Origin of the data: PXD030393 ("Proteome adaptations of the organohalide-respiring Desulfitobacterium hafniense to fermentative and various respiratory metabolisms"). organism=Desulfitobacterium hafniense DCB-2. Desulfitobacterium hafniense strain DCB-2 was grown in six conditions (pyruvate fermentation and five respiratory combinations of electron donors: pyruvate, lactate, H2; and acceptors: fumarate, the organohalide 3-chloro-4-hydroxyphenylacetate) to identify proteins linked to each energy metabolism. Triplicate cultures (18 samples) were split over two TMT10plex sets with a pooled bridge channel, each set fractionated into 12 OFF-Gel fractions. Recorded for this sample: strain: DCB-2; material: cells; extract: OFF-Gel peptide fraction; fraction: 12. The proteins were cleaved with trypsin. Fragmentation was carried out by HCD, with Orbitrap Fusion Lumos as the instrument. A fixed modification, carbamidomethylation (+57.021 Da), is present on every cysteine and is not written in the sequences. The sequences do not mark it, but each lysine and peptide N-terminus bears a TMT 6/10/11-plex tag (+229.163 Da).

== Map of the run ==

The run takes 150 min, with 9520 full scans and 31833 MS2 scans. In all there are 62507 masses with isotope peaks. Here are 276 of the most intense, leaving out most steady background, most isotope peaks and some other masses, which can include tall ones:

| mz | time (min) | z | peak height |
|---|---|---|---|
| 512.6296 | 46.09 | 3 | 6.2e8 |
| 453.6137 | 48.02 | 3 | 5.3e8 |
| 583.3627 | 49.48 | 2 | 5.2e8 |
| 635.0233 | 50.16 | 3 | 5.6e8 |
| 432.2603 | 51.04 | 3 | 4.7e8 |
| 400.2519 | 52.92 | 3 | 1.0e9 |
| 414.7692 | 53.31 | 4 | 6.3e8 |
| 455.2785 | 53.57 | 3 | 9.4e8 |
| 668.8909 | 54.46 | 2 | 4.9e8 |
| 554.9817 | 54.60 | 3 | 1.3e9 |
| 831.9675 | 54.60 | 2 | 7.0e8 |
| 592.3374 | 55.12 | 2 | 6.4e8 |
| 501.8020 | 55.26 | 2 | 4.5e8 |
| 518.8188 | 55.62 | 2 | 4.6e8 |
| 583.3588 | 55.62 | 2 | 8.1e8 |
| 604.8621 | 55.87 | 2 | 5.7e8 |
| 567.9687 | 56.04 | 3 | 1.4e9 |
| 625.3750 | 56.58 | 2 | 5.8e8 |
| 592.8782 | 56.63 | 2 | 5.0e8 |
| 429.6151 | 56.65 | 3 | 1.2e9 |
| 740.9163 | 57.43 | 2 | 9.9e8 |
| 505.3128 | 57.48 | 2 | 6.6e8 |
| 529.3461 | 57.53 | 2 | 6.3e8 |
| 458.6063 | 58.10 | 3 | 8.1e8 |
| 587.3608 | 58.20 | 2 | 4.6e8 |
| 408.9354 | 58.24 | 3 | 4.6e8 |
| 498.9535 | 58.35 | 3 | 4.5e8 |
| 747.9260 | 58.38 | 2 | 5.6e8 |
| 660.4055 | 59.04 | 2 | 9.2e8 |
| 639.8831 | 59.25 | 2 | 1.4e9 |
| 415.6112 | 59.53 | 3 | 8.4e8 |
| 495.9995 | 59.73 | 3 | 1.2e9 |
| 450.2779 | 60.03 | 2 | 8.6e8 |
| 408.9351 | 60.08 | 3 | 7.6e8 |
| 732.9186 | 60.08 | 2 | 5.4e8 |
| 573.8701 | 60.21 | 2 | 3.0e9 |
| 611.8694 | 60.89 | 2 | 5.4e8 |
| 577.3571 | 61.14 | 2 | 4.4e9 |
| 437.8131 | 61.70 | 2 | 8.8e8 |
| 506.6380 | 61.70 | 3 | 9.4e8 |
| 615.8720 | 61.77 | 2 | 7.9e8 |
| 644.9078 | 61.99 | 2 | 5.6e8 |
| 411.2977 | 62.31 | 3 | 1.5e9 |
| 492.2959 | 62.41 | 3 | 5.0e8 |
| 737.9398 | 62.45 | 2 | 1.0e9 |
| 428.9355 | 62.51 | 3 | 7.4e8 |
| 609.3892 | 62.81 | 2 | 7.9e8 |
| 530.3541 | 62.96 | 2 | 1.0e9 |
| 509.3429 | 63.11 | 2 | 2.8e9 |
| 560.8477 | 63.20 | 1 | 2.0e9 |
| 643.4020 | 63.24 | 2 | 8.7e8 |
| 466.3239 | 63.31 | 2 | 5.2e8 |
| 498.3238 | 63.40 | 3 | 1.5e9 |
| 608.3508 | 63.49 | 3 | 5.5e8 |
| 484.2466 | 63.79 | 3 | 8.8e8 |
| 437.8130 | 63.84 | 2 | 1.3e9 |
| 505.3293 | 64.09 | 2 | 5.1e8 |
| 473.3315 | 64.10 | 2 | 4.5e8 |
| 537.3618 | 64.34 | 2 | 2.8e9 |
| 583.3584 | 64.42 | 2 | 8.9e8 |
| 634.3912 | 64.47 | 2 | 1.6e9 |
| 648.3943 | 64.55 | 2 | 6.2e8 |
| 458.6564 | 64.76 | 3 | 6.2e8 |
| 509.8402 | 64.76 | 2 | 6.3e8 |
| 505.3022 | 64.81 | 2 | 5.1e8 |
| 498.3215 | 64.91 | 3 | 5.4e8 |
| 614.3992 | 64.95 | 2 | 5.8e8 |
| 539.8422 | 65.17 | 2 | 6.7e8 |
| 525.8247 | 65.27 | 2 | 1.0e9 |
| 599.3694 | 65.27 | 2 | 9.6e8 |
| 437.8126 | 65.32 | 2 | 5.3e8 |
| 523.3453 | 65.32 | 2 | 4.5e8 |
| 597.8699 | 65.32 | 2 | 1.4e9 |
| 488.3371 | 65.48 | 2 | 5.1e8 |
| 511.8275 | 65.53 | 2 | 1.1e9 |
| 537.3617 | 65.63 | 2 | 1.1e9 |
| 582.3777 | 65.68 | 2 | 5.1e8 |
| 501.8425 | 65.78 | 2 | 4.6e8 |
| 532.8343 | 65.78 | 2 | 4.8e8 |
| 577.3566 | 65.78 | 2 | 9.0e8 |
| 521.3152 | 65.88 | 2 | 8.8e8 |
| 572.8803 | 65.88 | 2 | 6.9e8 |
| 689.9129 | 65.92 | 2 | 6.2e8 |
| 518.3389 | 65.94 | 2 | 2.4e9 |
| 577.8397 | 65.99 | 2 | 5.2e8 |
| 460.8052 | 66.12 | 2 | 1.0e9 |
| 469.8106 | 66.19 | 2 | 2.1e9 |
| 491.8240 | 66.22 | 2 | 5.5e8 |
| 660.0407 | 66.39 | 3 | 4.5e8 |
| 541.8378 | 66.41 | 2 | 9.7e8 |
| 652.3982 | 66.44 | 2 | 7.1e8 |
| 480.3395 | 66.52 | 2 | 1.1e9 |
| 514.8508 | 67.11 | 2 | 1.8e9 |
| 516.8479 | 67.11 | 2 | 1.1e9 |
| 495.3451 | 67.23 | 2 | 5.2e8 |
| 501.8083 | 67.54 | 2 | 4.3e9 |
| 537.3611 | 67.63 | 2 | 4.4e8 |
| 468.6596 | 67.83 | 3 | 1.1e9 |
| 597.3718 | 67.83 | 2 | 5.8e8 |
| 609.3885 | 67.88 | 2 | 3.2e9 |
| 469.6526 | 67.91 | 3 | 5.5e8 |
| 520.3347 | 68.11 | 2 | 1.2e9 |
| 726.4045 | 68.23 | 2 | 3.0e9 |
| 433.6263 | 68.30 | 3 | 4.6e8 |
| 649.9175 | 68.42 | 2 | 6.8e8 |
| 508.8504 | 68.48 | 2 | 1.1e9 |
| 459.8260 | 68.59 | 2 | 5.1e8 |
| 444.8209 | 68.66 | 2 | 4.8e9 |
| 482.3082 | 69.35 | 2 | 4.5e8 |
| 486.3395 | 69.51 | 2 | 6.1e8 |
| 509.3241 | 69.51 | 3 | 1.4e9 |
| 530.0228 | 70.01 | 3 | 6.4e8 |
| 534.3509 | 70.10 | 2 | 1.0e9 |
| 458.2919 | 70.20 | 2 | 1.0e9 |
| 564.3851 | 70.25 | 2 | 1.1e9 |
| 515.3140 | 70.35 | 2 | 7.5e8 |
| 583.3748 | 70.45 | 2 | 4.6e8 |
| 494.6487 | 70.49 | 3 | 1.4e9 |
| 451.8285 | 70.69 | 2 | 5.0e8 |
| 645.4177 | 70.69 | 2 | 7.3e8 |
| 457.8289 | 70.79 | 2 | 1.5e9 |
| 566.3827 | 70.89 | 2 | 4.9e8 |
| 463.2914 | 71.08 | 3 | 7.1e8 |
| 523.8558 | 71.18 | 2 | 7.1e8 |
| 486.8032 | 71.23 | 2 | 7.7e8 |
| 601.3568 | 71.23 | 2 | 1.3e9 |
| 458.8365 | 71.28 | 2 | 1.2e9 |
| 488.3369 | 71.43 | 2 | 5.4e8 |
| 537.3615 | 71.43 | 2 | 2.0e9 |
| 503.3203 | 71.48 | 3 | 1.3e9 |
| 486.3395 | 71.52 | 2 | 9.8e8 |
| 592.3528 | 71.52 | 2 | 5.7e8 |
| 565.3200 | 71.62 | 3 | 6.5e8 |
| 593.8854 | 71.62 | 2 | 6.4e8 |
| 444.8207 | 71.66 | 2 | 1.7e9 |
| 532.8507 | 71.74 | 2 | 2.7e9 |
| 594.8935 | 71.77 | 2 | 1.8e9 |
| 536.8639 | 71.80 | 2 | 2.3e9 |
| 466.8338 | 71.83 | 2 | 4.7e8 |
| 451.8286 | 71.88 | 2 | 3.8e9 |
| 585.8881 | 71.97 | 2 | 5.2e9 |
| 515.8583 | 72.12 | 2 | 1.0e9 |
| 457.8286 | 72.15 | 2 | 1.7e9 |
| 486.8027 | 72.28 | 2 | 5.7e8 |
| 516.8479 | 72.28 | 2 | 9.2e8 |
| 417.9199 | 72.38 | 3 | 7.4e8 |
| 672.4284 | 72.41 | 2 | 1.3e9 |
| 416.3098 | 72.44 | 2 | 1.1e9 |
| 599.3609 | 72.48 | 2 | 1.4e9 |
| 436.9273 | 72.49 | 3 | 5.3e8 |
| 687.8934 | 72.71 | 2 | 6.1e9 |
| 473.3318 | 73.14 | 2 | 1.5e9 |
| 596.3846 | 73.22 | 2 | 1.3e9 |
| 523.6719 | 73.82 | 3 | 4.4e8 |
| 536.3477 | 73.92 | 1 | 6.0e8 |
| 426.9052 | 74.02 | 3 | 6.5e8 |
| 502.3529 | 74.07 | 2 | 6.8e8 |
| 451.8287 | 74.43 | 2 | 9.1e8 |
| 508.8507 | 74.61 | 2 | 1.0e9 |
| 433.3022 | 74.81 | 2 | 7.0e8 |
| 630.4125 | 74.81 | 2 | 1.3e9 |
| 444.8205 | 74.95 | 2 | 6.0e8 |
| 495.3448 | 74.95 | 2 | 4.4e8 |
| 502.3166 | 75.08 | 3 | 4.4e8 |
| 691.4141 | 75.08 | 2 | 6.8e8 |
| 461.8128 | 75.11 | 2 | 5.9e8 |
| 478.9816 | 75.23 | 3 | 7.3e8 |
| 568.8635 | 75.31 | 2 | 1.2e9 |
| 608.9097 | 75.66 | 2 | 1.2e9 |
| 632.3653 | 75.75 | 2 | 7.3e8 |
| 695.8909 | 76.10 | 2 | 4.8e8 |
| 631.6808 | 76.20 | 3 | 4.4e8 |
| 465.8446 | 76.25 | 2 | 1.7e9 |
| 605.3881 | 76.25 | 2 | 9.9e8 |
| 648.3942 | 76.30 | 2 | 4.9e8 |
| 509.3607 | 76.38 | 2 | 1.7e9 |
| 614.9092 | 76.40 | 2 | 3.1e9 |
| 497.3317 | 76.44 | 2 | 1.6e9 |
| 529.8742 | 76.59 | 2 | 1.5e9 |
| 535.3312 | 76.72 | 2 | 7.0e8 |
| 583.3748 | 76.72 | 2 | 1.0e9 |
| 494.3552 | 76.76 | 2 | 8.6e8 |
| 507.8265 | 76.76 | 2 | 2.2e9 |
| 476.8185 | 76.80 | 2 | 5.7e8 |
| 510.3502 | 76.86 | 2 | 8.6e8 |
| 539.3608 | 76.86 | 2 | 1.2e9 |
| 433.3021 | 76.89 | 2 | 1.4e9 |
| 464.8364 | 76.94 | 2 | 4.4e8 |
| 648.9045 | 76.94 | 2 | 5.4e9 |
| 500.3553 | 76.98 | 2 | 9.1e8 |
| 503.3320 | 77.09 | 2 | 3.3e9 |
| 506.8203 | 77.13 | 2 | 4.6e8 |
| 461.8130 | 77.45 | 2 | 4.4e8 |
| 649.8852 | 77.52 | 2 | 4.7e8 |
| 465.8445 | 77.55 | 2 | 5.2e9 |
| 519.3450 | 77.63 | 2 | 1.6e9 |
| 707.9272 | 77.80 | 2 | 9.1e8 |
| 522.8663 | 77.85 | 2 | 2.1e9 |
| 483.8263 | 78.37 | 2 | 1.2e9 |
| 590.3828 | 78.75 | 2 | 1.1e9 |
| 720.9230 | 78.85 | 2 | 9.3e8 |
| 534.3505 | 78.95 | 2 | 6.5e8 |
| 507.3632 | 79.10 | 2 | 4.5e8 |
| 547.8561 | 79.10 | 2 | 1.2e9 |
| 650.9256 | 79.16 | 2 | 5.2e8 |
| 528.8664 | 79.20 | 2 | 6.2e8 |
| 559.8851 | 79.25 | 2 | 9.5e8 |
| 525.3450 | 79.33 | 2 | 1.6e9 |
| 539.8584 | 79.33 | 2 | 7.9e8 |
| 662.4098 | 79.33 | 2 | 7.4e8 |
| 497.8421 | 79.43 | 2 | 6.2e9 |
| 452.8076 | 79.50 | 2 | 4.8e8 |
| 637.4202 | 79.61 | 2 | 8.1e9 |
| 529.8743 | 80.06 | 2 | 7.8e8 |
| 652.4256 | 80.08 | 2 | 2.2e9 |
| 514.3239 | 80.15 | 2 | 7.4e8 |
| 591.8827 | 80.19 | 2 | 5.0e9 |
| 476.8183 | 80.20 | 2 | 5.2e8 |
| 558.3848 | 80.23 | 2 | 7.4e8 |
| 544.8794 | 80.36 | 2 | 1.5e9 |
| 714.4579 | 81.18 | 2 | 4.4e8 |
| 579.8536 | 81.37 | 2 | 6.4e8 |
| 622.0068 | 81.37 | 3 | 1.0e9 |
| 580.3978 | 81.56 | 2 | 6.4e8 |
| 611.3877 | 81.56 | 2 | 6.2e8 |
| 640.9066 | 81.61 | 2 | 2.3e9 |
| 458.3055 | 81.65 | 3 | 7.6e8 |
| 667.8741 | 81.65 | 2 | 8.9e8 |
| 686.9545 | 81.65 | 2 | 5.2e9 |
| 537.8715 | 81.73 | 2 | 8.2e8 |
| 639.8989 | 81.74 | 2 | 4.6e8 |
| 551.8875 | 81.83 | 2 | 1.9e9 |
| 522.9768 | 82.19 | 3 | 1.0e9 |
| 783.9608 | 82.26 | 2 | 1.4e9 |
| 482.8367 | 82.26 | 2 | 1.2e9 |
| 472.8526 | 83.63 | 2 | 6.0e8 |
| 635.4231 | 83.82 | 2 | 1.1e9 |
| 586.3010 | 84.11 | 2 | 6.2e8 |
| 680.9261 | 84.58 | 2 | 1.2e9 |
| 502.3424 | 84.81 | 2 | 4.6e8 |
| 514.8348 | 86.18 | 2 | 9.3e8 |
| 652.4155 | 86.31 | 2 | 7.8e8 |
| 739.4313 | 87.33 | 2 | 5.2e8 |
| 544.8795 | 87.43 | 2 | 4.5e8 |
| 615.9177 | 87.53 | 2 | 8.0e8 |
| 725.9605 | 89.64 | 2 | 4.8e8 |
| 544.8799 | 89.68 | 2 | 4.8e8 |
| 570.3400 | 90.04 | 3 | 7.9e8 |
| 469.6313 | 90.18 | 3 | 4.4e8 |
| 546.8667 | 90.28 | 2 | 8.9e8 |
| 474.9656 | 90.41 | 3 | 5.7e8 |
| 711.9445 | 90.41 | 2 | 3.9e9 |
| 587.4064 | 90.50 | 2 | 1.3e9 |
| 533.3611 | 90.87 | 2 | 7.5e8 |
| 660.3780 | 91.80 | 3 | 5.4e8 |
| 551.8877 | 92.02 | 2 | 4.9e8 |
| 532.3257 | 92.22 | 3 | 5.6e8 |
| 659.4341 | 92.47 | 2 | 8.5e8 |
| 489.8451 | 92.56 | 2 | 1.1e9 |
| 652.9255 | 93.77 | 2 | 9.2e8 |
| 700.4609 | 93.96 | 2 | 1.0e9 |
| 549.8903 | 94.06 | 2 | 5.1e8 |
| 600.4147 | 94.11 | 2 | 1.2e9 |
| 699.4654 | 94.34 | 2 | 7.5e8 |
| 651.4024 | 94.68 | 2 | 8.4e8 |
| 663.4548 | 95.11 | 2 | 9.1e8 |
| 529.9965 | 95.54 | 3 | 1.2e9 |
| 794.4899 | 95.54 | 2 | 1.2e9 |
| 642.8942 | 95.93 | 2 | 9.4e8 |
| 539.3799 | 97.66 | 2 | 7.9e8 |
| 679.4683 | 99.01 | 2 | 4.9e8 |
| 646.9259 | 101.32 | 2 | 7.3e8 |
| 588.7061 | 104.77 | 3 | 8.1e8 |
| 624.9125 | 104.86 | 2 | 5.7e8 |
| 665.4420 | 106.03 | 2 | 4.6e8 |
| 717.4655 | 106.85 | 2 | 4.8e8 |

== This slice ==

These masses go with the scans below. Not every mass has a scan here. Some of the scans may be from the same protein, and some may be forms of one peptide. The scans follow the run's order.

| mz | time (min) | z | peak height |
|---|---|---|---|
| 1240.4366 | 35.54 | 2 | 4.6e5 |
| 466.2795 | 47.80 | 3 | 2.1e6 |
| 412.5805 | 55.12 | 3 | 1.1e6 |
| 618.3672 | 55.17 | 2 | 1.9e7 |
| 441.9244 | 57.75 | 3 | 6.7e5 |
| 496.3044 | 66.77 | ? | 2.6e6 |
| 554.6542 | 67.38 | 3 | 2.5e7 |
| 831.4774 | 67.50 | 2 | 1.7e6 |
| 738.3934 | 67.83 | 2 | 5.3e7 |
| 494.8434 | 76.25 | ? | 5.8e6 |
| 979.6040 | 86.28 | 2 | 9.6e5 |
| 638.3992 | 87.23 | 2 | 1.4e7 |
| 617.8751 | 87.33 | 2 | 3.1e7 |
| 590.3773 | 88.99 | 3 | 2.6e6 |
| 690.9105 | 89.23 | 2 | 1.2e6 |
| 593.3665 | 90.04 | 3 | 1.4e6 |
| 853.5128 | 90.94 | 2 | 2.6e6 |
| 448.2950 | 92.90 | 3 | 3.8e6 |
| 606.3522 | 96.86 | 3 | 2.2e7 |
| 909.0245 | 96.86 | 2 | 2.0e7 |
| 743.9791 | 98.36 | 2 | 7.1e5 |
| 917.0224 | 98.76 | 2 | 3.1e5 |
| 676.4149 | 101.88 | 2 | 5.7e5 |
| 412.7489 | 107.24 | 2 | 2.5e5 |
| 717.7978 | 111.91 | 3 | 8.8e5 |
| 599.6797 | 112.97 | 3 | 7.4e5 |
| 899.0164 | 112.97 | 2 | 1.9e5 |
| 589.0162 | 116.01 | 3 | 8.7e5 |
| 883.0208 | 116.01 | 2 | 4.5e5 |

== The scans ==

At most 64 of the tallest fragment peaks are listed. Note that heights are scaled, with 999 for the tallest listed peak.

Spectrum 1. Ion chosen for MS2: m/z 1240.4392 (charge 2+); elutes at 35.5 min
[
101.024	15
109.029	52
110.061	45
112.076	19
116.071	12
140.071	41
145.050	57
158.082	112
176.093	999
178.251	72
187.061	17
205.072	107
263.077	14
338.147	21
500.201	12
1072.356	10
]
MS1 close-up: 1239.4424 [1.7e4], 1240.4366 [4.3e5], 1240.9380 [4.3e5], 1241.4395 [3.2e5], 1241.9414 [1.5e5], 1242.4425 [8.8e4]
Peak identities: no assignments
Best candidate: no reliable match

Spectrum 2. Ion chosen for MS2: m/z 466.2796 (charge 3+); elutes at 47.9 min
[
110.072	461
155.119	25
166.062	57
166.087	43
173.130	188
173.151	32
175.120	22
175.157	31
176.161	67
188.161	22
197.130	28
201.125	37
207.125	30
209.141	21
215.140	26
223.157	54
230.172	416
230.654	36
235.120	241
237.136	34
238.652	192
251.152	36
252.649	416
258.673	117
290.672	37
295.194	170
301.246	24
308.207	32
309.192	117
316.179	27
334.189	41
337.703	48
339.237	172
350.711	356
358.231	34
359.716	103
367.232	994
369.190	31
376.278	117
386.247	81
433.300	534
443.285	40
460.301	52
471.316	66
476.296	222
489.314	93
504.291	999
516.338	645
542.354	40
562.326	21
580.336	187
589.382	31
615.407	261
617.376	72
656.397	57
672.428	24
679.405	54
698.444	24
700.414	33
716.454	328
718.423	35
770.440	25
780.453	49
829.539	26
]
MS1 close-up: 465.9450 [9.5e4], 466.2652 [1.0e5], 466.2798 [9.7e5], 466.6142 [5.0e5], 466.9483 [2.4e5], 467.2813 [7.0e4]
Peak identities:
376.278 → y1 +K
433.300 → y2 +G
580.336 → y3 +M(ox)
290.672 → y3++
679.405 → y4 +V
780.453 → y5 +T
367.232 → b1 +H
504.291 → b2 +H
252.649 → b2++
617.376 → b3 +I
309.192 → b3++
718.423 → b4 +T
359.716 → b4++
516.338 → y3-CH4SO
562.326 → y3-H2O
258.673 → y3-CH4SO++
615.407 → y4-CH4SO
716.454 → y5-CH4SO
829.539 → y6-CH4SO
700.414 → b4-H2O
350.711 → b4-H2O++
339.237 → a1
476.296 → a2
589.382 → a3
173.130 → int TV-CO
197.130 → int IT-H2O
201.125 → int TV
215.140 → int IT
223.157 → int HI-CO
251.152 → int HI
110.072 → imm(H)
230.172 → cleaved tag
Best candidate: HHITVM(ox)GK
Certainty: very strong
Other contenders: none found
Protein: Diaminopimelate decarboxylase (lysA, B8G0D4)

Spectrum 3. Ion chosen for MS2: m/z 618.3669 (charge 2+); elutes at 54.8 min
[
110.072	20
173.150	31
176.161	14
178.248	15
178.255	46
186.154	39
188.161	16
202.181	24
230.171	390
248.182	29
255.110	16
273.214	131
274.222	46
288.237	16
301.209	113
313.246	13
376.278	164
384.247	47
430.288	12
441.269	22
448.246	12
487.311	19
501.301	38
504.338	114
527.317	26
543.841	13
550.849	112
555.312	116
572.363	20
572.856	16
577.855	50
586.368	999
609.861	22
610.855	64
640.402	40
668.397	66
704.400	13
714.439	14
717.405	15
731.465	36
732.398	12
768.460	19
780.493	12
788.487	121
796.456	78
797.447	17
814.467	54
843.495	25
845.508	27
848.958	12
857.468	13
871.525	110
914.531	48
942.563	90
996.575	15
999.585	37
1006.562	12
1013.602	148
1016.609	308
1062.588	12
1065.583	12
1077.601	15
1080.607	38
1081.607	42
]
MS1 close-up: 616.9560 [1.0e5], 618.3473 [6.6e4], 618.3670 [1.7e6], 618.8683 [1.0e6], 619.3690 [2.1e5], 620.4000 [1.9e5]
Peak identities:
376.278 → y1 +K
504.338 → y2 +Q
731.465 → y4 +NI
788.487 → y5 +G
301.209 → b1 +A
448.246 → b2 +M(ox)
732.398 → b5 +GNI
487.311 → y2-NH3
714.439 → y4-NH3
871.525 → y6-CH4SO
384.247 → b2-CH4SO
441.269 → b3-CH4SO
555.312 → b4-CH4SO
668.397 → b5-CH4SO
796.456 → b6-CH4SO
273.214 → a1
704.400 → a5
586.368 → prec-CH4SO++
230.171 → cleaved tag
Best candidate: AM(ox)GNIQK
Certainty: very strong
Other contenders: none found
Protein: Altronate dehydratase (Dhaf_4418, B8FVM1)

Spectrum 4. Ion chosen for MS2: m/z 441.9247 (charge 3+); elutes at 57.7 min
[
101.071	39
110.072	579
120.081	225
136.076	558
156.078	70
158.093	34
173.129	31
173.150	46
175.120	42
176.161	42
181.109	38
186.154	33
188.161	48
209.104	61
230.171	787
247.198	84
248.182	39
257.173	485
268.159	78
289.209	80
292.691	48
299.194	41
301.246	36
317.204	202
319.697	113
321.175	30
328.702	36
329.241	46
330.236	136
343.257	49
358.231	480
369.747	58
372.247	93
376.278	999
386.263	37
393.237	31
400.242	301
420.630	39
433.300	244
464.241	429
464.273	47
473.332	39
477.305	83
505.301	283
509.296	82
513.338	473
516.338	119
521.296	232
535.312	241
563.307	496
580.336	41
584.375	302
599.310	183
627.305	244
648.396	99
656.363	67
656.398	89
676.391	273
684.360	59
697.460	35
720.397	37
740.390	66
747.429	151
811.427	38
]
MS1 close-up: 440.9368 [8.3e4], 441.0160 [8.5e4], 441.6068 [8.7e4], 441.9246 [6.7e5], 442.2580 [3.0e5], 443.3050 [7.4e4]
Peak identities:
376.278 → y1 +K
513.338 → y2 +H
257.173 → y2++
584.375 → y3 +A
292.691 → y3++
697.460 → y4 +L
317.204 → b1 +S
464.241 → b2 +M(ox)
627.305 → b3 +Y
740.390 → b4 +L
811.427 → b5 +A
400.242 → b2-CH4SO
563.307 → b3-CH4SO
676.391 → b4-CH4SO
747.429 → b5-CH4SO
289.209 → a1
599.310 → a3
181.109 → int AH-CO
209.104 → int AH
110.072 → imm(H)
136.076 → imm(Y)
230.171 → cleaved tag
Best candidate: SM(ox)YLAHK
Certainty: very strong
Other contenders: none found
Protein: Putative pyruvate, phosphate dikinase regulatory protein (Dhaf_4252, B8FUI8) (or a close relative)

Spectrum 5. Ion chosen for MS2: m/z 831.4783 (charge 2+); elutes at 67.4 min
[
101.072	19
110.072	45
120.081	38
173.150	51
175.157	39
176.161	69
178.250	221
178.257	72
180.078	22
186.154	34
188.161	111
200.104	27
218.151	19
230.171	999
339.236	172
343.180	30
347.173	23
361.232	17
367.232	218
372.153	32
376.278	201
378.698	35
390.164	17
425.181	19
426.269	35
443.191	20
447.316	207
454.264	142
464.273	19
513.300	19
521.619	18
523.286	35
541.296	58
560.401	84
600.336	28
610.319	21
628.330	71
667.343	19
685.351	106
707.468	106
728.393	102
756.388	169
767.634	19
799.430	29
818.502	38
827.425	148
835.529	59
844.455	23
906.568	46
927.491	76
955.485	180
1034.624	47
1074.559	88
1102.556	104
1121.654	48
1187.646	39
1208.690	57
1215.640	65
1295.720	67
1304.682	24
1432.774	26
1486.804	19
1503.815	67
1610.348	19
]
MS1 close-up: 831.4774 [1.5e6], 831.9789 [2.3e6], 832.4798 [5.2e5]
Peak identities:
376.278 → y1 +K
447.316 → y2 +A
560.401 → y3 +L
707.468 → y4 +F
835.529 → y5 +Q
906.568 → y6 +A
1034.624 → y8 +GA
1121.654 → y9 +S
1208.690 → y10 +S
1295.720 → y11 +S
367.232 → b1 +H
454.264 → b2 +S
541.296 → b3 +S
628.330 → b4 +S
685.351 → b5 +G
756.388 → b6 +A
378.698 → b6++
827.425 → b7 +A
955.485 → b8 +Q
1102.556 → b9 +F
1215.640 → b10 +L
818.502 → y5-NH3
523.286 → b3-H2O
610.319 → b4-H2O
667.343 → b5-H2O
339.236 → a1
426.269 → a2
513.300 → a3
600.336 → a4
728.393 → a6
799.430 → a7
927.491 → a8
1074.559 → a9
1187.646 → a10
200.104 → int AQ
347.173 → int AQF
101.072 → imm(Q)
110.072 → imm(H)
120.081 → imm(F)
230.171 → cleaved tag
Best candidate: HSSSGAAQFLAK
Certainty: very strong
Other contenders: none found
Protein: Aspartate carbamoyltransferase catalytic subunit (pyrB, B8FT13)

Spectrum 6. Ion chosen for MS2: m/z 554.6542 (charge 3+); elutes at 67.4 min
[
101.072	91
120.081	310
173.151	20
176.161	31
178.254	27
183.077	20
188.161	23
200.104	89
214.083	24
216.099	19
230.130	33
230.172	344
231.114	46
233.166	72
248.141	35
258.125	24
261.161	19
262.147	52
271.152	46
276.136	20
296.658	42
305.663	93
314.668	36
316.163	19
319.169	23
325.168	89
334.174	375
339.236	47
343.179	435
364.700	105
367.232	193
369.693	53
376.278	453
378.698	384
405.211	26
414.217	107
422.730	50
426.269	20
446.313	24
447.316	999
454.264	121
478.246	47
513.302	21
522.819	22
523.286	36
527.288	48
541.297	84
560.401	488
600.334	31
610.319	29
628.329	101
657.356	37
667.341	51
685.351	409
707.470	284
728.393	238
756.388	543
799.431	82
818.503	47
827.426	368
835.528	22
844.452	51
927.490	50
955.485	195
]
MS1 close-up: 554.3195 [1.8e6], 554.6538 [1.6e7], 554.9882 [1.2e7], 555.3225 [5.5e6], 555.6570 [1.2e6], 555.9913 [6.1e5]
Same neutral mass as scan 5, in a different charge state and at about the same time. The peaks in common include that scan's b6++, b7, b8, y1, y2, y3, y4 and y5.
Peak identities:
376.278 → y1 +K
447.316 → y2 +A
560.401 → y3 +L
707.470 → y4 +F
835.528 → y5 +Q
367.232 → b1 +H
454.264 → b2 +S
541.297 → b3 +S
271.152 → b3++
628.329 → b4 +S
314.668 → b4++
685.351 → b5 +G
343.179 → b5++
756.388 → b6 +A
378.698 → b6++
827.426 → b7 +A
414.217 → b7++
955.485 → b8 +Q
478.246 → b8++
818.503 → y5-NH3
523.286 → b3-H2O
262.147 → b3-H2O++
610.319 → b4-H2O
305.663 → b4-H2O++
667.341 → b5-H2O
334.174 → b5-H2O++
369.693 → b6-H2O++
405.211 → b7-H2O++
339.236 → a1
426.269 → a2
513.302 → a3
600.334 → a4
657.356 → a5
728.393 → a6
799.431 → a7
927.490 → a8
200.104 → int AQ
216.099 → int SGA
233.166 → int FL-CO
248.141 → int QF-CO
261.161 → int FL
276.136 → int QF
101.072 → imm(Q)
120.081 → imm(F)
230.172 → cleaved tag
Best candidate: HSSSGAAQFLAK
Certainty: very strong
Other contenders: none found
Protein: Aspartate carbamoyltransferase catalytic subunit (pyrB, B8FT13)

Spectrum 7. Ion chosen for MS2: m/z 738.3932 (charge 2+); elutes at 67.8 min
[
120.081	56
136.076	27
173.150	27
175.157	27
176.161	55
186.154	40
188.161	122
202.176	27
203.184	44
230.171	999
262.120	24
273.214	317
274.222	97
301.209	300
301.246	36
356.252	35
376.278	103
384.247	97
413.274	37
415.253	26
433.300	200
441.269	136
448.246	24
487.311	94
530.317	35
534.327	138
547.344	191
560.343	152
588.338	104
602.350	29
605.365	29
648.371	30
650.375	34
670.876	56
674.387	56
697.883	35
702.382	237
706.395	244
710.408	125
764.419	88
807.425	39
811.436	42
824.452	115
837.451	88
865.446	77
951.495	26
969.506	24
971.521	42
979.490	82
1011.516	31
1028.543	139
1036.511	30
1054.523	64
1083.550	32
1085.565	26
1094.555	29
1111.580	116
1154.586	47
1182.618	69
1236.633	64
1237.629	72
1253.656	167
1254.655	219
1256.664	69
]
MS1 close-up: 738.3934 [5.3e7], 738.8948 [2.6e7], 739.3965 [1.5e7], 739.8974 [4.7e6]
Peak identities:
376.278 → y1 +K
433.300 → y2 +G
547.344 → y3 +N
710.408 → y4 +Y
824.452 → y5 +N
971.521 → y6 +F
1028.543 → y7 +G
301.209 → b1 +A
448.246 → b2 +M(ox)
530.317 → y3-NH3
807.425 → y5-NH3
1011.516 → y7-NH3
1111.580 → y8-CH4SO
384.247 → b2-CH4SO
441.269 → b3-CH4SO
588.338 → b4-CH4SO
702.382 → b5-CH4SO
865.446 → b6-CH4SO
979.490 → b7-CH4SO
1036.511 → b8-CH4SO
273.214 → a1
706.395 → prec-CH4SO++
120.081 → imm(F)
136.076 → imm(Y)
230.171 → cleaved tag
Best candidate: AM(ox)GFNYNGK
Certainty: very strong
Other contenders: none found
Protein: Diaminopimelate decarboxylase (lysA, B8G0D4)

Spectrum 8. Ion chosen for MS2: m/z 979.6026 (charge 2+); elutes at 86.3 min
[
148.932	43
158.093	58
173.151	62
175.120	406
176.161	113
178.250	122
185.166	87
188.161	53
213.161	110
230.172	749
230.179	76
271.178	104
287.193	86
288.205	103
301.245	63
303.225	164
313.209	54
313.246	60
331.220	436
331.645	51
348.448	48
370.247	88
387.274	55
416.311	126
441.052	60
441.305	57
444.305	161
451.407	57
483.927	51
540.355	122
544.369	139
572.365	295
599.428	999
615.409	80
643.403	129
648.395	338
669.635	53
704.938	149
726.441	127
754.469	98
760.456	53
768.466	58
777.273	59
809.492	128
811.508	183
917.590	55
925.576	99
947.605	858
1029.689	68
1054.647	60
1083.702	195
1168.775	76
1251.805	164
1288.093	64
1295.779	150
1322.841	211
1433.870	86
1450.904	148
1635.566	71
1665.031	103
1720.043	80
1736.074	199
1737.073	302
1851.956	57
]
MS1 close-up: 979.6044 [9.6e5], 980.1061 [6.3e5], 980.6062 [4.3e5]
Peak identities:
175.120 → y1 +R
288.205 → y2 +I
387.274 → y3 +V
599.428 → y5 +LV
811.508 → y7 +PD
1168.775 → y8 +K
331.220 → b1 +T
444.305 → b2 +L
572.365 → b3 +Q
643.403 → b4 +A
158.093 → y1-NH3
271.178 → y2-NH3
370.247 → y3-NH3
1251.805 → y9-CH4SO
1322.841 → y10-CH4SO
1450.904 → y11-CH4SO
726.441 → b5-CH4SO
1083.702 → b6-CH4SO
1295.779 → b8-CH4SO
303.225 → a1
416.311 → a2
544.369 → a3
615.409 → a4
947.605 → prec-CH4SO++
230.172 → cleaved tag
Best candidate: TLQAM(ox)KPDLVVIR
Certainty: very strong
Other contenders: none found
Protein: Aspartate carbamoyltransferase catalytic subunit (pyrB, B8FT13)

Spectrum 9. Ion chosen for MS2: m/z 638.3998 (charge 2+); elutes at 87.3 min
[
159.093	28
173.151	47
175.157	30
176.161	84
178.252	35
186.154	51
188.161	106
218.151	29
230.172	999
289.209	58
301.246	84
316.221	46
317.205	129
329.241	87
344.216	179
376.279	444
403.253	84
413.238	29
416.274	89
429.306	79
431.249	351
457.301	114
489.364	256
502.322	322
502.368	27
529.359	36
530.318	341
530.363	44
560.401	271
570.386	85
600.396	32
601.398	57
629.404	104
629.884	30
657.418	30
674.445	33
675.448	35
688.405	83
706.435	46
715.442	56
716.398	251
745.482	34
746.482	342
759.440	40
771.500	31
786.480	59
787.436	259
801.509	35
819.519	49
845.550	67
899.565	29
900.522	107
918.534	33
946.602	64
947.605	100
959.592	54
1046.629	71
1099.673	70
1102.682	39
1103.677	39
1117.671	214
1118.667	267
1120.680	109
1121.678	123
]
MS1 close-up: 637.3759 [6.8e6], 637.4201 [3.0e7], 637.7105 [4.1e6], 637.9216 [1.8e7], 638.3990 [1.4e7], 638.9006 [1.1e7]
Peak identities:
376.279 → y1 +K
489.364 → y2 +L
560.401 → y3 +A
746.482 → y4 +W
845.550 → y5 +V
959.592 → y6 +N
317.205 → b1 +S
431.249 → b2 +N
530.318 → b3 +V
716.398 → b4 +W
787.436 → b5 +A
900.522 → b6 +L
413.238 → b2-H2O
289.209 → a1
403.253 → a2
502.322 → a3
688.405 → a4
759.440 → a5
629.884 → prec-NH3++
159.093 → imm(W)
230.172 → cleaved tag
Best candidate: SNVWALK
Certainty: very strong
Other contenders: none found
Protein: Aspartate carbamoyltransferase catalytic subunit (pyrB, B8FT13)

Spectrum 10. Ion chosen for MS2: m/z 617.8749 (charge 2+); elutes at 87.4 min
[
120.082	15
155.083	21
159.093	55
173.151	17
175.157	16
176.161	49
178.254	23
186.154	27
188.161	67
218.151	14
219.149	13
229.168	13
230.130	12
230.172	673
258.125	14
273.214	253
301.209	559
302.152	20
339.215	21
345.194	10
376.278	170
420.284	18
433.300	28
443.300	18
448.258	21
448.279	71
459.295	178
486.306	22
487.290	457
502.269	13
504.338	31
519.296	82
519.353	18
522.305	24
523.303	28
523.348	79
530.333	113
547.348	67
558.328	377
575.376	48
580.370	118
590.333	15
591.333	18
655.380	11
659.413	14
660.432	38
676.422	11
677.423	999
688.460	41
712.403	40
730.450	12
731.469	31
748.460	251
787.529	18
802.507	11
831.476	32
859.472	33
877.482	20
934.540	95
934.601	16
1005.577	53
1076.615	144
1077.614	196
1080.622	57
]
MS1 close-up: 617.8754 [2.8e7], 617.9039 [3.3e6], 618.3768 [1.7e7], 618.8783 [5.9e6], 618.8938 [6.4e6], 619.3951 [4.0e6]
Peak identities:
376.278 → y1 +K
523.348 → y2 +F
580.370 → y3 +G
677.423 → y4 +P
339.215 → y4++
748.460 → y5 +A
934.540 → y6 +W
301.209 → b1 +A
487.290 → b2 +W
558.328 → b3 +A
655.380 → b4 +P
712.403 → b5 +G
859.472 → b6 +F
659.413 → y4-H2O
273.214 → a1
459.295 → a2
530.333 → a3
831.476 → a6
155.083 → int PG
230.130 → int WA-CO
258.125 → int WA
302.152 → int PGF
120.082 → imm(F)
159.093 → imm(W)
230.172 → cleaved tag
Best candidate: AWAPGFK
Certainty: very strong
Other contenders: none found
Protein: Diaminopimelate decarboxylase (lysA, B8G0D4)

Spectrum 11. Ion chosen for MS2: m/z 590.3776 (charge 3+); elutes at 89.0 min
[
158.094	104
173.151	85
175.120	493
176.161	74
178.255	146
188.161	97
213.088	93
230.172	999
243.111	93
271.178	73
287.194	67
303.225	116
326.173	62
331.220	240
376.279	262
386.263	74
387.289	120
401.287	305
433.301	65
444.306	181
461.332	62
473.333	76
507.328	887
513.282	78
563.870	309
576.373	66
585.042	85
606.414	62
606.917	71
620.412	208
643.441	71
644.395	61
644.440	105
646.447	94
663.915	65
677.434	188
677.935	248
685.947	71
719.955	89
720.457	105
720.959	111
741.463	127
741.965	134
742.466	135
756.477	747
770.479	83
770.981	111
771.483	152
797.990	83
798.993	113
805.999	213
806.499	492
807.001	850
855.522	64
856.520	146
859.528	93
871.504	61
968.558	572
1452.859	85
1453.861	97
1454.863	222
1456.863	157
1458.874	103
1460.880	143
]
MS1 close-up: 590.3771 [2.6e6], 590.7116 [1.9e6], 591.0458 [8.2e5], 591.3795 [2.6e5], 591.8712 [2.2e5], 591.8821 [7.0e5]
Peak identities:
175.120 → y1 +R
756.477 → y6
871.504 → y7 +D
968.558 → y8 +P
719.955 → y10++ +LK
331.220 → b1 +T
444.306 → b2 +L
401.287 → b3++ +K
507.328 → b5++ +PD
563.870 → b6++ +L
620.412 → b7++ +L
677.434 → b8++ +N
741.463 → b9++ +Q
158.094 → y1-NH3
271.178 → y2-NH3
513.282 → y4-NH3
303.225 → a1
213.088 → int PD
243.111 → int NQ
326.173 → int PDL
230.172 → cleaved tag
677.935 → b8++ isotope
720.457 → y10++ isotope
720.959 → y10++ 2nd isotope
741.965 → b9++ isotope
742.466 → b9++ 2nd isotope
Best candidate: TLKPDLLNQIR
Certainty: very strong
Other contenders: none found
Protein: Putative pyruvate, phosphate dikinase regulatory protein (Dhaf_4252, B8FUI8) (or a close relative)

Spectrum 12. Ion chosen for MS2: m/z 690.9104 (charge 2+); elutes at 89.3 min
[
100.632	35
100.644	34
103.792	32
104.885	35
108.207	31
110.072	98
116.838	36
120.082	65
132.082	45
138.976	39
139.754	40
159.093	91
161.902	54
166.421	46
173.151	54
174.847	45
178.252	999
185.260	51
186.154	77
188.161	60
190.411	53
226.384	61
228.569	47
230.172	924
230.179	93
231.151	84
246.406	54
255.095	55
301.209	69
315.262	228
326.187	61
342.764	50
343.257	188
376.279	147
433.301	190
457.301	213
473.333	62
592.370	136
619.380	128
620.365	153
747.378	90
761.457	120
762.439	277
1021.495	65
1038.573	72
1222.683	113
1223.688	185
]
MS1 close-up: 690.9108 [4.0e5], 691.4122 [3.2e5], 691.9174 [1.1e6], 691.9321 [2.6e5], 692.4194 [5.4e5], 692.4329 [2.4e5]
Peak identities:
376.279 → y1 +K
433.301 → y2 +G
619.380 → y3 +W
761.457 → y5 +AA
1038.573 → y7 +NY
343.257 → b1 +L
457.301 → b2 +N
620.365 → b3 +Y
762.439 → b5 +AA
315.262 → a1
592.370 → a3
159.093 → imm(W)
230.172 → cleaved tag
Best candidate: LNYAAWGK
Certainty: very strong
Other contenders: none found
Protein: GCN5-related N-acetyltransferase (Dhaf_3943, B8FSG9)

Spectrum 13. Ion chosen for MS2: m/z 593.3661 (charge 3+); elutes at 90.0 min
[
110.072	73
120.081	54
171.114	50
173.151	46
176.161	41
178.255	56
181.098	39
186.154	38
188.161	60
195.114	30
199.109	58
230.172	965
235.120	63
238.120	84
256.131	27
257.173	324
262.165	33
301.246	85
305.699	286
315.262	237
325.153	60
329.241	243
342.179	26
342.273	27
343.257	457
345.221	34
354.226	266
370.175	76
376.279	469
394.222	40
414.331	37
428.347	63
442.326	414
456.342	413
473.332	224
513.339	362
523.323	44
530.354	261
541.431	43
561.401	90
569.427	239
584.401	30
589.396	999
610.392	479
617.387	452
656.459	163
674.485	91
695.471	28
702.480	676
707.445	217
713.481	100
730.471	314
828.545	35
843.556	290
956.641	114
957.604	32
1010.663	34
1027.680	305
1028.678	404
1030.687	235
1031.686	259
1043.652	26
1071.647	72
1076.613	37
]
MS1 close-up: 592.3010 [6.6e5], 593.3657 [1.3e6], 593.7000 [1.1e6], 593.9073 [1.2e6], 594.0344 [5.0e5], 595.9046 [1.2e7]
Peak identities:
376.279 → y1 +K
513.339 → y2 +H
257.173 → y2++
610.392 → y3 +P
305.699 → y3++
707.445 → y4 +P
354.226 → y4++
1076.613 → y8
329.241 → b1 +V
442.326 → b2 +I
589.396 → b3 +F
702.480 → b4 +I
957.604 → b7 +PTG
1071.647 → b8 +N
301.246 → a1
414.331 → a2
561.401 → a3
674.485 → a4
1043.652 → a8
171.114 → int PT-CO
181.098 → int PT-H2O
195.114 → int PP
199.109 → int PT
235.120 → int PH
238.120 → int PTG-H2O
256.131 → int PTG
370.175 → int PTGN
110.072 → imm(H)
120.081 → imm(F)
230.172 → cleaved tag
Best candidate: VIFIPTGNPPHK
Certainty: very strong
Other contenders: none found
Protein: Probable nicotinate-nucleotide adenylyltransferase (nadD, B8FUR7)
Apparently also in the isolation window: LLLSGPK [z=2] - b2 456.342, y2 473.332, y3 530.354, b3 569.427, y4 617.387, b4 656.459, b5 713.481, y5 730.471, y6 843.556

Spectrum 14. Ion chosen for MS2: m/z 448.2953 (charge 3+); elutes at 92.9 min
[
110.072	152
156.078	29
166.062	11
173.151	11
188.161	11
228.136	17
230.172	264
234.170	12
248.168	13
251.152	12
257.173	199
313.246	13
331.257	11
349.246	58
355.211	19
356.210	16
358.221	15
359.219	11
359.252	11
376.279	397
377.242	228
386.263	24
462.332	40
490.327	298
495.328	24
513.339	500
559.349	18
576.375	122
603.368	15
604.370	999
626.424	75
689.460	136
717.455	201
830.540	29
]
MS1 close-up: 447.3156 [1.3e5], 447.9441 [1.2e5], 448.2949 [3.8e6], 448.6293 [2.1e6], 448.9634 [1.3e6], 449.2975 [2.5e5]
Peak identities:
376.279 → y1 +K
513.339 → y2 +H
257.173 → y2++
626.424 → y3 +I
377.242 → b1 +F
490.327 → b2 +L
604.370 → b3 +N
717.455 → b4 +I
830.540 → b5 +I
359.252 → y1-NH3
495.328 → y2-H2O
349.246 → a1
462.332 → a2
576.375 → a3
689.460 → a4
228.136 → int LN
251.152 → int IH
110.072 → imm(H)
230.172 → cleaved tag
Best candidate: FLNIIHK
Certainty: very strong
Other contenders: none found
Protein: histidine kinase (Dhaf_4049, B8FT43)

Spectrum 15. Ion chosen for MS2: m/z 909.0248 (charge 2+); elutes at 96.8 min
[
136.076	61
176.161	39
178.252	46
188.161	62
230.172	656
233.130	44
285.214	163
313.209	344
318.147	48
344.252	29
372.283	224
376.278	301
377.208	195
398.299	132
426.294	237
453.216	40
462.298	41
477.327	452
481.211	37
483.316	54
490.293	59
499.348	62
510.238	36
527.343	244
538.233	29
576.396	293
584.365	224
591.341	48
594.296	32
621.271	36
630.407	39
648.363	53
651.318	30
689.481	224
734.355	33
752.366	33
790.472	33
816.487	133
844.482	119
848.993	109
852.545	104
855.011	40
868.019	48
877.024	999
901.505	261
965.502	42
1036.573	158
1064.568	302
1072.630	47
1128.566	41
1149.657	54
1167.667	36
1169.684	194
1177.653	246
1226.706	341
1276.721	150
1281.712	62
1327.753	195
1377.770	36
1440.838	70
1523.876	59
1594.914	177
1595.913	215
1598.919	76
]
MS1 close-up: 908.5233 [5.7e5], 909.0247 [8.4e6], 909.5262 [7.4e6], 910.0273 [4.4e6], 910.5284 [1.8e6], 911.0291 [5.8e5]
Peak identities:
376.278 → y1 +K
477.327 → y2 +T
576.396 → y3 +V
689.481 → y4 +L
852.545 → y5 +Y
1072.630 → y7 +YG
1169.684 → y8 +P
1226.706 → y9 +G
1327.753 → y10 +T
1440.838 → y11 +I
377.208 → b1 +M(ox)
490.293 → b2 +I
591.341 → b3 +T
648.363 → b4 +G
965.502 → b7 +PYG
1128.566 → b8 +Y
426.294 → b2-CH4SO
527.343 → b3-CH4SO
584.365 → b4-CH4SO
844.482 → b6-CH4SO
901.505 → b7-CH4SO
1064.568 → b8-CH4SO
1177.653 → b9-CH4SO
1276.721 → b10-CH4SO
1377.770 → b11-CH4SO
462.298 → a2
877.024 → prec-CH4SO++
318.147 → int GPY
481.211 → int PYGY
594.296 → int PYGYL
136.076 → imm(Y)
230.172 → cleaved tag
Best candidate: M(ox)ITGPYGYLVTK
Certainty: very strong
Other contenders: none found
Protein: Diaminopimelate decarboxylase (lysA, B8G0D4)

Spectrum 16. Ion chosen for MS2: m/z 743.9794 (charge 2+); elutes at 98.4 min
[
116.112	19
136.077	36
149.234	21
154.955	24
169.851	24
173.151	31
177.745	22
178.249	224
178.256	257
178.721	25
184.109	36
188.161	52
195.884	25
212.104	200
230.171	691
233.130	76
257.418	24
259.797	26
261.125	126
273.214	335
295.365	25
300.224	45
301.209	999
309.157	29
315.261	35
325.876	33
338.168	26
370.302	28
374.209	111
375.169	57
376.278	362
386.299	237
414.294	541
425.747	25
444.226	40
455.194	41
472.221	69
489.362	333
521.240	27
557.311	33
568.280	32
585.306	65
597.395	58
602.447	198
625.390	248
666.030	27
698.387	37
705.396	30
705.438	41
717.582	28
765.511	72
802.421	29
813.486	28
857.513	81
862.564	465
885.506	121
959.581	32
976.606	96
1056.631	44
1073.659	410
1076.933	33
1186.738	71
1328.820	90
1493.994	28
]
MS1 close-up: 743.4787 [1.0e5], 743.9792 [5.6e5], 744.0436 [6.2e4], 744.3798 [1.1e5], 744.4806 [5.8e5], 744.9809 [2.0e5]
Peak identities:
376.278 → y1 +K
489.362 → y2 +L
602.447 → y3 +I
765.511 → y4 +Y
862.564 → y5 +P
976.606 → y6 +N
1073.659 → y7 +P
1186.738 → y8 +L
301.209 → b1 +A
414.294 → b2 +L
625.390 → b4 +PN
885.506 → b6 +PY
959.581 → y6-NH3
1056.631 → y7-NH3
273.214 → a1
386.299 → a2
597.395 → a4
857.513 → a6
184.109 → int PN-CO
212.104 → int PN
233.130 → int PY-CO
261.125 → int PY
309.157 → int PNP
374.209 → int PYI
375.169 → int NPY
472.221 → int PNPY
585.306 → int PNPYI
698.387 → int PNPYIL
136.077 → imm(Y)
230.171 → cleaved tag
Best candidate: ALPNPYILK
Certainty: very strong
Other contenders: none found
Protein: Diaminopimelate decarboxylase (lysA, B8G0D4)

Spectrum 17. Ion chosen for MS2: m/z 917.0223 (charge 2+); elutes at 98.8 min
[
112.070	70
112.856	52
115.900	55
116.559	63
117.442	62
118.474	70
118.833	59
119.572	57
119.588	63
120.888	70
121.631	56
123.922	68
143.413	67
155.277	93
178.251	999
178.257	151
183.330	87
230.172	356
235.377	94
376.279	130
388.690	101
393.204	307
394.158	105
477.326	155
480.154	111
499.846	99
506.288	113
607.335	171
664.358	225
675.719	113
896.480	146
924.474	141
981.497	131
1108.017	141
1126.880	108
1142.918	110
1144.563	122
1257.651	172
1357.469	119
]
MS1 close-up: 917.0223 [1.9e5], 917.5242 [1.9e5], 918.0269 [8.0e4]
Compared with scan 15, this peptide measures about 15.99 Da heavier. Recurring here: that scan's y1 and y2. Moved by the same mass: scan 15's b1 to 393.204, b2 to 506.288, b3 to 607.335, b4 to 664.358, b7 to 981.497.
Peak identities:
376.279 → y1 +K
477.326 → y2 +T
393.204 → b1 +M(diox)
506.288 → b2 +I
607.335 → b3 +T
664.358 → b4 +G
924.474 → b6 +PY
981.497 → b7 +G
1144.563 → b8 +Y
1257.651 → b9 +L
896.480 → a6
230.172 → cleaved tag
Best candidate: M(diox)ITGPYGYLVTK
Certainty: strong
Other contenders: none found
Protein: Diaminopimelate decarboxylase (lysA, B8G0D4)

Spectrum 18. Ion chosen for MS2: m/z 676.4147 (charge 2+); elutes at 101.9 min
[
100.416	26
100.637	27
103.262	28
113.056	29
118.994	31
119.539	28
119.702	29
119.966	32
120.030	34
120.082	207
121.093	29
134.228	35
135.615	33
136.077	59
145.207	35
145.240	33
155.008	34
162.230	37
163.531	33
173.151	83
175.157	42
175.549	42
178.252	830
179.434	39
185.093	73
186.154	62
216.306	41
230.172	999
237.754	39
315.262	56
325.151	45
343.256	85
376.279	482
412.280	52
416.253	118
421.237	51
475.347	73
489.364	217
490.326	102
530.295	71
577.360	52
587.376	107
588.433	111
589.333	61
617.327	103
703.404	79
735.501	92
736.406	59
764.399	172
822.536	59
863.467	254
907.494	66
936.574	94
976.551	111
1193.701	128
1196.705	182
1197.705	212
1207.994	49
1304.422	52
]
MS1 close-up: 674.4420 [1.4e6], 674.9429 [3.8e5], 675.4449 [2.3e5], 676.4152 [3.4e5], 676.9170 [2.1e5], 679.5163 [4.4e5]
Peak identities:
376.279 → y1 +K
489.364 → y2 +L
588.433 → y3 +V
735.501 → y4 +F
822.536 → y5 +S
936.574 → y6 +N
416.253 → b1 +W
530.295 → b2 +N
617.327 → b3 +S
764.399 → b4 +F
863.467 → b5 +V
976.551 → b6 +L
589.333 → a3
736.406 → a4
120.082 → imm(F)
230.172 → cleaved tag
Best candidate: WNSFVLK
Certainty: very strong
Other contenders: none found
Protein: Flavocytochrome c (Dhaf_3768, B8FRM4)

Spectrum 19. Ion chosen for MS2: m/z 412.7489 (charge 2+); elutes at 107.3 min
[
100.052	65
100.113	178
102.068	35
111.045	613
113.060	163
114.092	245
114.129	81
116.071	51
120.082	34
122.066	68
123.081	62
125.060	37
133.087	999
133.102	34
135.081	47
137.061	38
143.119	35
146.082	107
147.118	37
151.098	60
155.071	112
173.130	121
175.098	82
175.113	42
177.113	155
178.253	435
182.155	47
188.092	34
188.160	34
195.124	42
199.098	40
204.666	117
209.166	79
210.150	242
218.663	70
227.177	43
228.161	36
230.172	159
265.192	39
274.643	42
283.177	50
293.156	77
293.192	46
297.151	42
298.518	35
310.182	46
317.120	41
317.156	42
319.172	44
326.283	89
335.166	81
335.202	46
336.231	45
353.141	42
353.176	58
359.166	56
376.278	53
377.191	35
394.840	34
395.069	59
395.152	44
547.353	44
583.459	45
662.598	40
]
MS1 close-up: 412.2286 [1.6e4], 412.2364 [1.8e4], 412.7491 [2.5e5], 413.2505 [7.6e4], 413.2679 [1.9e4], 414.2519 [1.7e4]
Peak identities: no assignments
Best candidate: not identified

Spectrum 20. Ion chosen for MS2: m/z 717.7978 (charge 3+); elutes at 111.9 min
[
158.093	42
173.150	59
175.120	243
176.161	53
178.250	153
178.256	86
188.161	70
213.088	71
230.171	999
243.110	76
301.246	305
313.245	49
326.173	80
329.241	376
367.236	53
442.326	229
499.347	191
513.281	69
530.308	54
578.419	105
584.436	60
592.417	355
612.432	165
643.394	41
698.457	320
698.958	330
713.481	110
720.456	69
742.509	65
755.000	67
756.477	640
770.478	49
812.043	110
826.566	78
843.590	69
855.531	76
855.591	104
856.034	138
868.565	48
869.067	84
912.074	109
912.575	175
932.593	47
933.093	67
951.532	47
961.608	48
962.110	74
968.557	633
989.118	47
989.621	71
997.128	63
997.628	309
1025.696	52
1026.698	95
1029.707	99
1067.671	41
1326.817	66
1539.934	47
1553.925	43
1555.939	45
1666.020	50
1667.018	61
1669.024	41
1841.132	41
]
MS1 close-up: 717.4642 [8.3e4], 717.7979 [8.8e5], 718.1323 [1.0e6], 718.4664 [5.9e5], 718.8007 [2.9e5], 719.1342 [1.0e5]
Compared with scan 11, this peptide measures about 382.26 Da heavier. Shared peaks include that scan's y1, y6 and y8. Shifted by that mass, divided by the ion's charge: that scan's b1 to 713.481 (b5 here), b2 to 826.566 (b6 here), b3++ to 592.417 (b7++ here), b5++ to 698.457 (b9++ here), b6++ to 755.000 (b10++ here).
Peak identities:
175.120 → y1 +R
530.308 → y4 +NQI
643.394 → y5 +L
756.477 → y6 +L
968.557 → y8 +PD
770.478 → y11++ +TLK
855.531 → y13++ +GL
912.074 → y14++ +I
329.241 → b1 +V
442.326 → b2 +I
499.347 → b3 +G
612.432 → b4 +L
713.481 → b5 +T
826.566 → b6 +L
592.417 → b7++ +K
698.457 → b9++ +PD
755.000 → b10++ +L
868.565 → b12++ +LN
932.593 → b13++ +Q
158.093 → y1-NH3
513.281 → y4-NH3
951.532 → y8-NH3
301.246 → a1
584.436 → a4
213.088 → int PD
243.110 → int NQ
326.173 → int PDL
230.171 → cleaved tag
698.958 → b9++ isotope
856.034 → y13++ isotope
869.067 → b12++ isotope
912.575 → y14++ isotope
933.093 → b13++ isotope
Best candidate: VIGLTLKPDLLNQIR
Certainty: very strong
Other contenders: none found
Protein: Putative pyruvate, phosphate dikinase regulatory protein (Dhaf_4252, B8FUI8) (or a close relative)

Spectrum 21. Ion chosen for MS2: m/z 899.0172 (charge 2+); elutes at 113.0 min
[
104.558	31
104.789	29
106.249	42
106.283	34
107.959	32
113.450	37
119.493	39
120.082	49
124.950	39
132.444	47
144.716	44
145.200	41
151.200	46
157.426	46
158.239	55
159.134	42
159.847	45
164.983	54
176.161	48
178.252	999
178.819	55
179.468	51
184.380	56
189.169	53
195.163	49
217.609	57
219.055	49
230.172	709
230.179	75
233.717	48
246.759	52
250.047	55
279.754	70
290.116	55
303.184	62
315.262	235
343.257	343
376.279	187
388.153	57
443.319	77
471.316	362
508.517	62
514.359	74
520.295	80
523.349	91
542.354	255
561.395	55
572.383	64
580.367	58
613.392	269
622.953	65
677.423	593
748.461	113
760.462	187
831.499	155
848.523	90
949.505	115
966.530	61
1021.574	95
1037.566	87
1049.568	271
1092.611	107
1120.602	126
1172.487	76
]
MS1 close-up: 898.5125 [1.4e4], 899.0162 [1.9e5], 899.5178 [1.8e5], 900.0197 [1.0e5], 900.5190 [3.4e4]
Against scan 10, this peptide measures about 562.28 Da heavier. Shared peaks include scan 10's y1, y2, y3, y4 and y5. Moved by the same mass: scan 10's b2 to 1049.568 (b7 here), b3 to 1120.602 (b8 here).
Peak identities:
376.279 → y1 +K
523.349 → y2 +F
580.367 → y3 +G
677.423 → y4 +P
748.461 → y5 +A
966.530 → y6 +W(diox)
1037.566 → y7 +A
343.257 → b1 +L
471.316 → b2 +Q
542.354 → b3 +A
613.392 → b4 +A
760.462 → b5 +F
831.499 → b6 +A
1049.568 → b7 +W(diox)
1120.602 → b8 +A
949.505 → y6-NH3
315.262 → a1
443.319 → a2
514.359 → a3
1021.574 → a7
1092.611 → a8
290.116 → int AW(diox)
120.082 → imm(F)
230.172 → cleaved tag
Best candidate: LQAAFAW(diox)APGFK
Certainty: strong
Other contenders: none found
Protein: Diaminopimelate decarboxylase (lysA, B8G0D4)

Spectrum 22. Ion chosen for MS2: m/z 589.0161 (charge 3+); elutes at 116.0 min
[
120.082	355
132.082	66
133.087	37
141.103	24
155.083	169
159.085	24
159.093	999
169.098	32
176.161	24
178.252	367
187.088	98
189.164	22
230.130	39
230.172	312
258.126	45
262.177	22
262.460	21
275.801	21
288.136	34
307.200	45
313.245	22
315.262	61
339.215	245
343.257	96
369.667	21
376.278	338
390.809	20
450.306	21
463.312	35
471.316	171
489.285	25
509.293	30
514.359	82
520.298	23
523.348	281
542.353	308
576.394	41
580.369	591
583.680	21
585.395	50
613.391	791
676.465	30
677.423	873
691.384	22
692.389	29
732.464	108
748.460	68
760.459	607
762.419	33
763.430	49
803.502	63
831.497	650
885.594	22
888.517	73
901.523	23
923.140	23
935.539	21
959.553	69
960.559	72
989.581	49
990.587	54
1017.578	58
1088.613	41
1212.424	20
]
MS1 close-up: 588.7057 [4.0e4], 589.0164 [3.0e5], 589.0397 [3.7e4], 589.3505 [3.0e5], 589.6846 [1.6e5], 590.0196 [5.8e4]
Compared with scan 21, the neutral mass is about 31.99 Da lighter. Recurring here: scan 21's b4, b5, b6, y1, y2, y3, y4 and y5. Moved by the same mass: scan 21's b7 to 1017.578, b8 to 1088.613.
Peak identities:
376.278 → y1 +K
523.348 → y2 +F
262.177 → y2++
580.369 → y3 +G
677.423 → y4 +P
339.215 → y4++
748.460 → y5 +A
343.257 → b1 +L
471.316 → b2 +Q
542.353 → b3 +A
613.391 → b4 +A
760.459 → b5 +F
831.497 → b6 +A
1017.578 → b7 +W
1088.613 → b8 +A
315.262 → a1
514.359 → a3
585.395 → a4
732.464 → a5
803.502 → a6
989.581 → a7
141.103 → int AP-CO
155.083 → int PG
169.098 → int AP
230.130 → int AW-CO
258.126 → int AW
120.082 → imm(F)
159.093 → imm(W)
230.172 → cleaved tag
990.587 → a7 isotope
Best candidate: LQAAFAWAPGFK
Certainty: very strong
Other contenders: none found
Protein: Diaminopimelate decarboxylase (lysA, B8G0D4)

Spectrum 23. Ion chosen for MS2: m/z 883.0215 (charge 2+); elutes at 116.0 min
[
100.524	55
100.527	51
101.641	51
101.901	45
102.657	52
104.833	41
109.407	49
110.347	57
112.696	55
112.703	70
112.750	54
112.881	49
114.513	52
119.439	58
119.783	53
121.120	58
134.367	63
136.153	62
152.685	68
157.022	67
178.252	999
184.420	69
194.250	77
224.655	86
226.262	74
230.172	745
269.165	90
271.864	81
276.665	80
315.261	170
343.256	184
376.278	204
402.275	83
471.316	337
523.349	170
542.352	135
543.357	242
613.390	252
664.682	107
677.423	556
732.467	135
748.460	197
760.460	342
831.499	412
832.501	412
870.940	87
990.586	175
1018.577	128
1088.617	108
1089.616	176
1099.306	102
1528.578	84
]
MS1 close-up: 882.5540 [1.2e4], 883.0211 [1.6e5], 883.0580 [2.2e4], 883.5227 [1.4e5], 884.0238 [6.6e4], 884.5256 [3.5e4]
The same neutral mass as scan 22, in a different charge state and at about the same time. Shared peaks include that scan's b4, b5, b6, b8, y1, y2, y4 and y5.
Peak identities:
376.278 → y1 +K
523.349 → y2 +F
677.423 → y4 +PG
748.460 → y5 +A
343.256 → b1 +L
471.316 → b2 +Q
542.352 → b3 +A
613.390 → b4 +A
760.460 → b5 +F
831.499 → b6 +A
1088.617 → b8 +WA
315.261 → a1
732.467 → a5
230.172 → cleaved tag
832.501 → b6 isotope
Best candidate: LQAAFAWAPGFK
Certainty: very strong
Other contenders: none found
Protein: Diaminopimelate decarboxylase (lysA, B8G0D4)

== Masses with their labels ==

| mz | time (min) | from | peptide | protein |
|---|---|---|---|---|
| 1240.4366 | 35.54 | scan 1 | unassigned | - |
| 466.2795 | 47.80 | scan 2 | HHITVM(ox)GK | lysA |
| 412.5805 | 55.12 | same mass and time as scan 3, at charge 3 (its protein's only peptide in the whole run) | AM(ox)GNIQK | Altronate dehydratase (B8FVM1) (rests on one peptide) |
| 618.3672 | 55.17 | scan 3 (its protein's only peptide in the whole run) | AM(ox)GNIQK | Altronate dehydratase (B8FVM1) (rests on one peptide) |
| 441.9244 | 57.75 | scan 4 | SM(ox)YLAHK | Dhaf_4252 (or a close relative) |
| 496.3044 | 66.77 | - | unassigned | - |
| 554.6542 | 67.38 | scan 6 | HSSSGAAQFLAK | pyrB |
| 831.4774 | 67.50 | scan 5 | HSSSGAAQFLAK | pyrB |
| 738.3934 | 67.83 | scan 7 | AM(ox)GFNYNGK | lysA |
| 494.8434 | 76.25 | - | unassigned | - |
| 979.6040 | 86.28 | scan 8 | TLQAM(ox)KPDLVVIR | pyrB |
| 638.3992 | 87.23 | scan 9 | SNVWALK | pyrB |
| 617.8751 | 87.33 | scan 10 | AWAPGFK | lysA |
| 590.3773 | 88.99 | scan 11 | TLKPDLLNQIR | Dhaf_4252 (or a close relative) |
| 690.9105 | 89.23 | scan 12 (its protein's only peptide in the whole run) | LNYAAWGK | GCN5-related N-acetyltransferase (B8FSG9) (rests on one peptide) |
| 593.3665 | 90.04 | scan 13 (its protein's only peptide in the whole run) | VIFIPTGNPPHK | nadD (rests on one peptide) |
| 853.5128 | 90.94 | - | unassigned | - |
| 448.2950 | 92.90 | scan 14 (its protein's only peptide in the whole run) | FLNIIHK | histidine kinase (B8FT43) (rests on one peptide) |
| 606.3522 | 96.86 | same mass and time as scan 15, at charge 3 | M(ox)ITGPYGYLVTK | lysA |
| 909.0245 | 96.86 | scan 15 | M(ox)ITGPYGYLVTK | lysA |
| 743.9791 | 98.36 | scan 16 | ALPNPYILK | lysA |
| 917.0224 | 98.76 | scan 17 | M(diox)ITGPYGYLVTK | lysA |
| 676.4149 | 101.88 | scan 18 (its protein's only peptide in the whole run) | WNSFVLK | Flavocytochrome c (B8FRM4) (rests on one peptide) |
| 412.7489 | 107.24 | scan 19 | unassigned | - |
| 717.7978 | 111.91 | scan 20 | VIGLTLKPDLLNQIR | Dhaf_4252 (or a close relative) |
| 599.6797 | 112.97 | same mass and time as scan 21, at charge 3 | LQAAFAW(diox)APGFK | lysA |
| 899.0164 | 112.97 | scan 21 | LQAAFAW(diox)APGFK | lysA |
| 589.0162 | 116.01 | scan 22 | LQAAFAWAPGFK | lysA |
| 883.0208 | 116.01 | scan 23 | LQAAFAWAPGFK | lysA |

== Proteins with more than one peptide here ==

- Scans 2, 7, 10, 15, 16, 17, 21, 22 and 23: 6 peptides of Diaminopimelate decarboxylase (lysA, B8G0D4). These scans cover residues 39-50, 57-65, 276-287, 318-325 and 373-381 of its 416 residues.
- Scans 4, 11 and 20: 3 peptides of Putative pyruvate, phosphate dikinase regulatory protein (Dhaf_4252, B8FUI8). These scans cover residues 161-167 and 194-208 of its 273 residues. Each could also come from a close relative.
- Scans 5, 6, 8 and 9: 3 peptides of Aspartate carbamoyltransferase catalytic subunit (pyrB, B8FT13). These scans cover residues 96-120 and 173-179 of its 312 residues.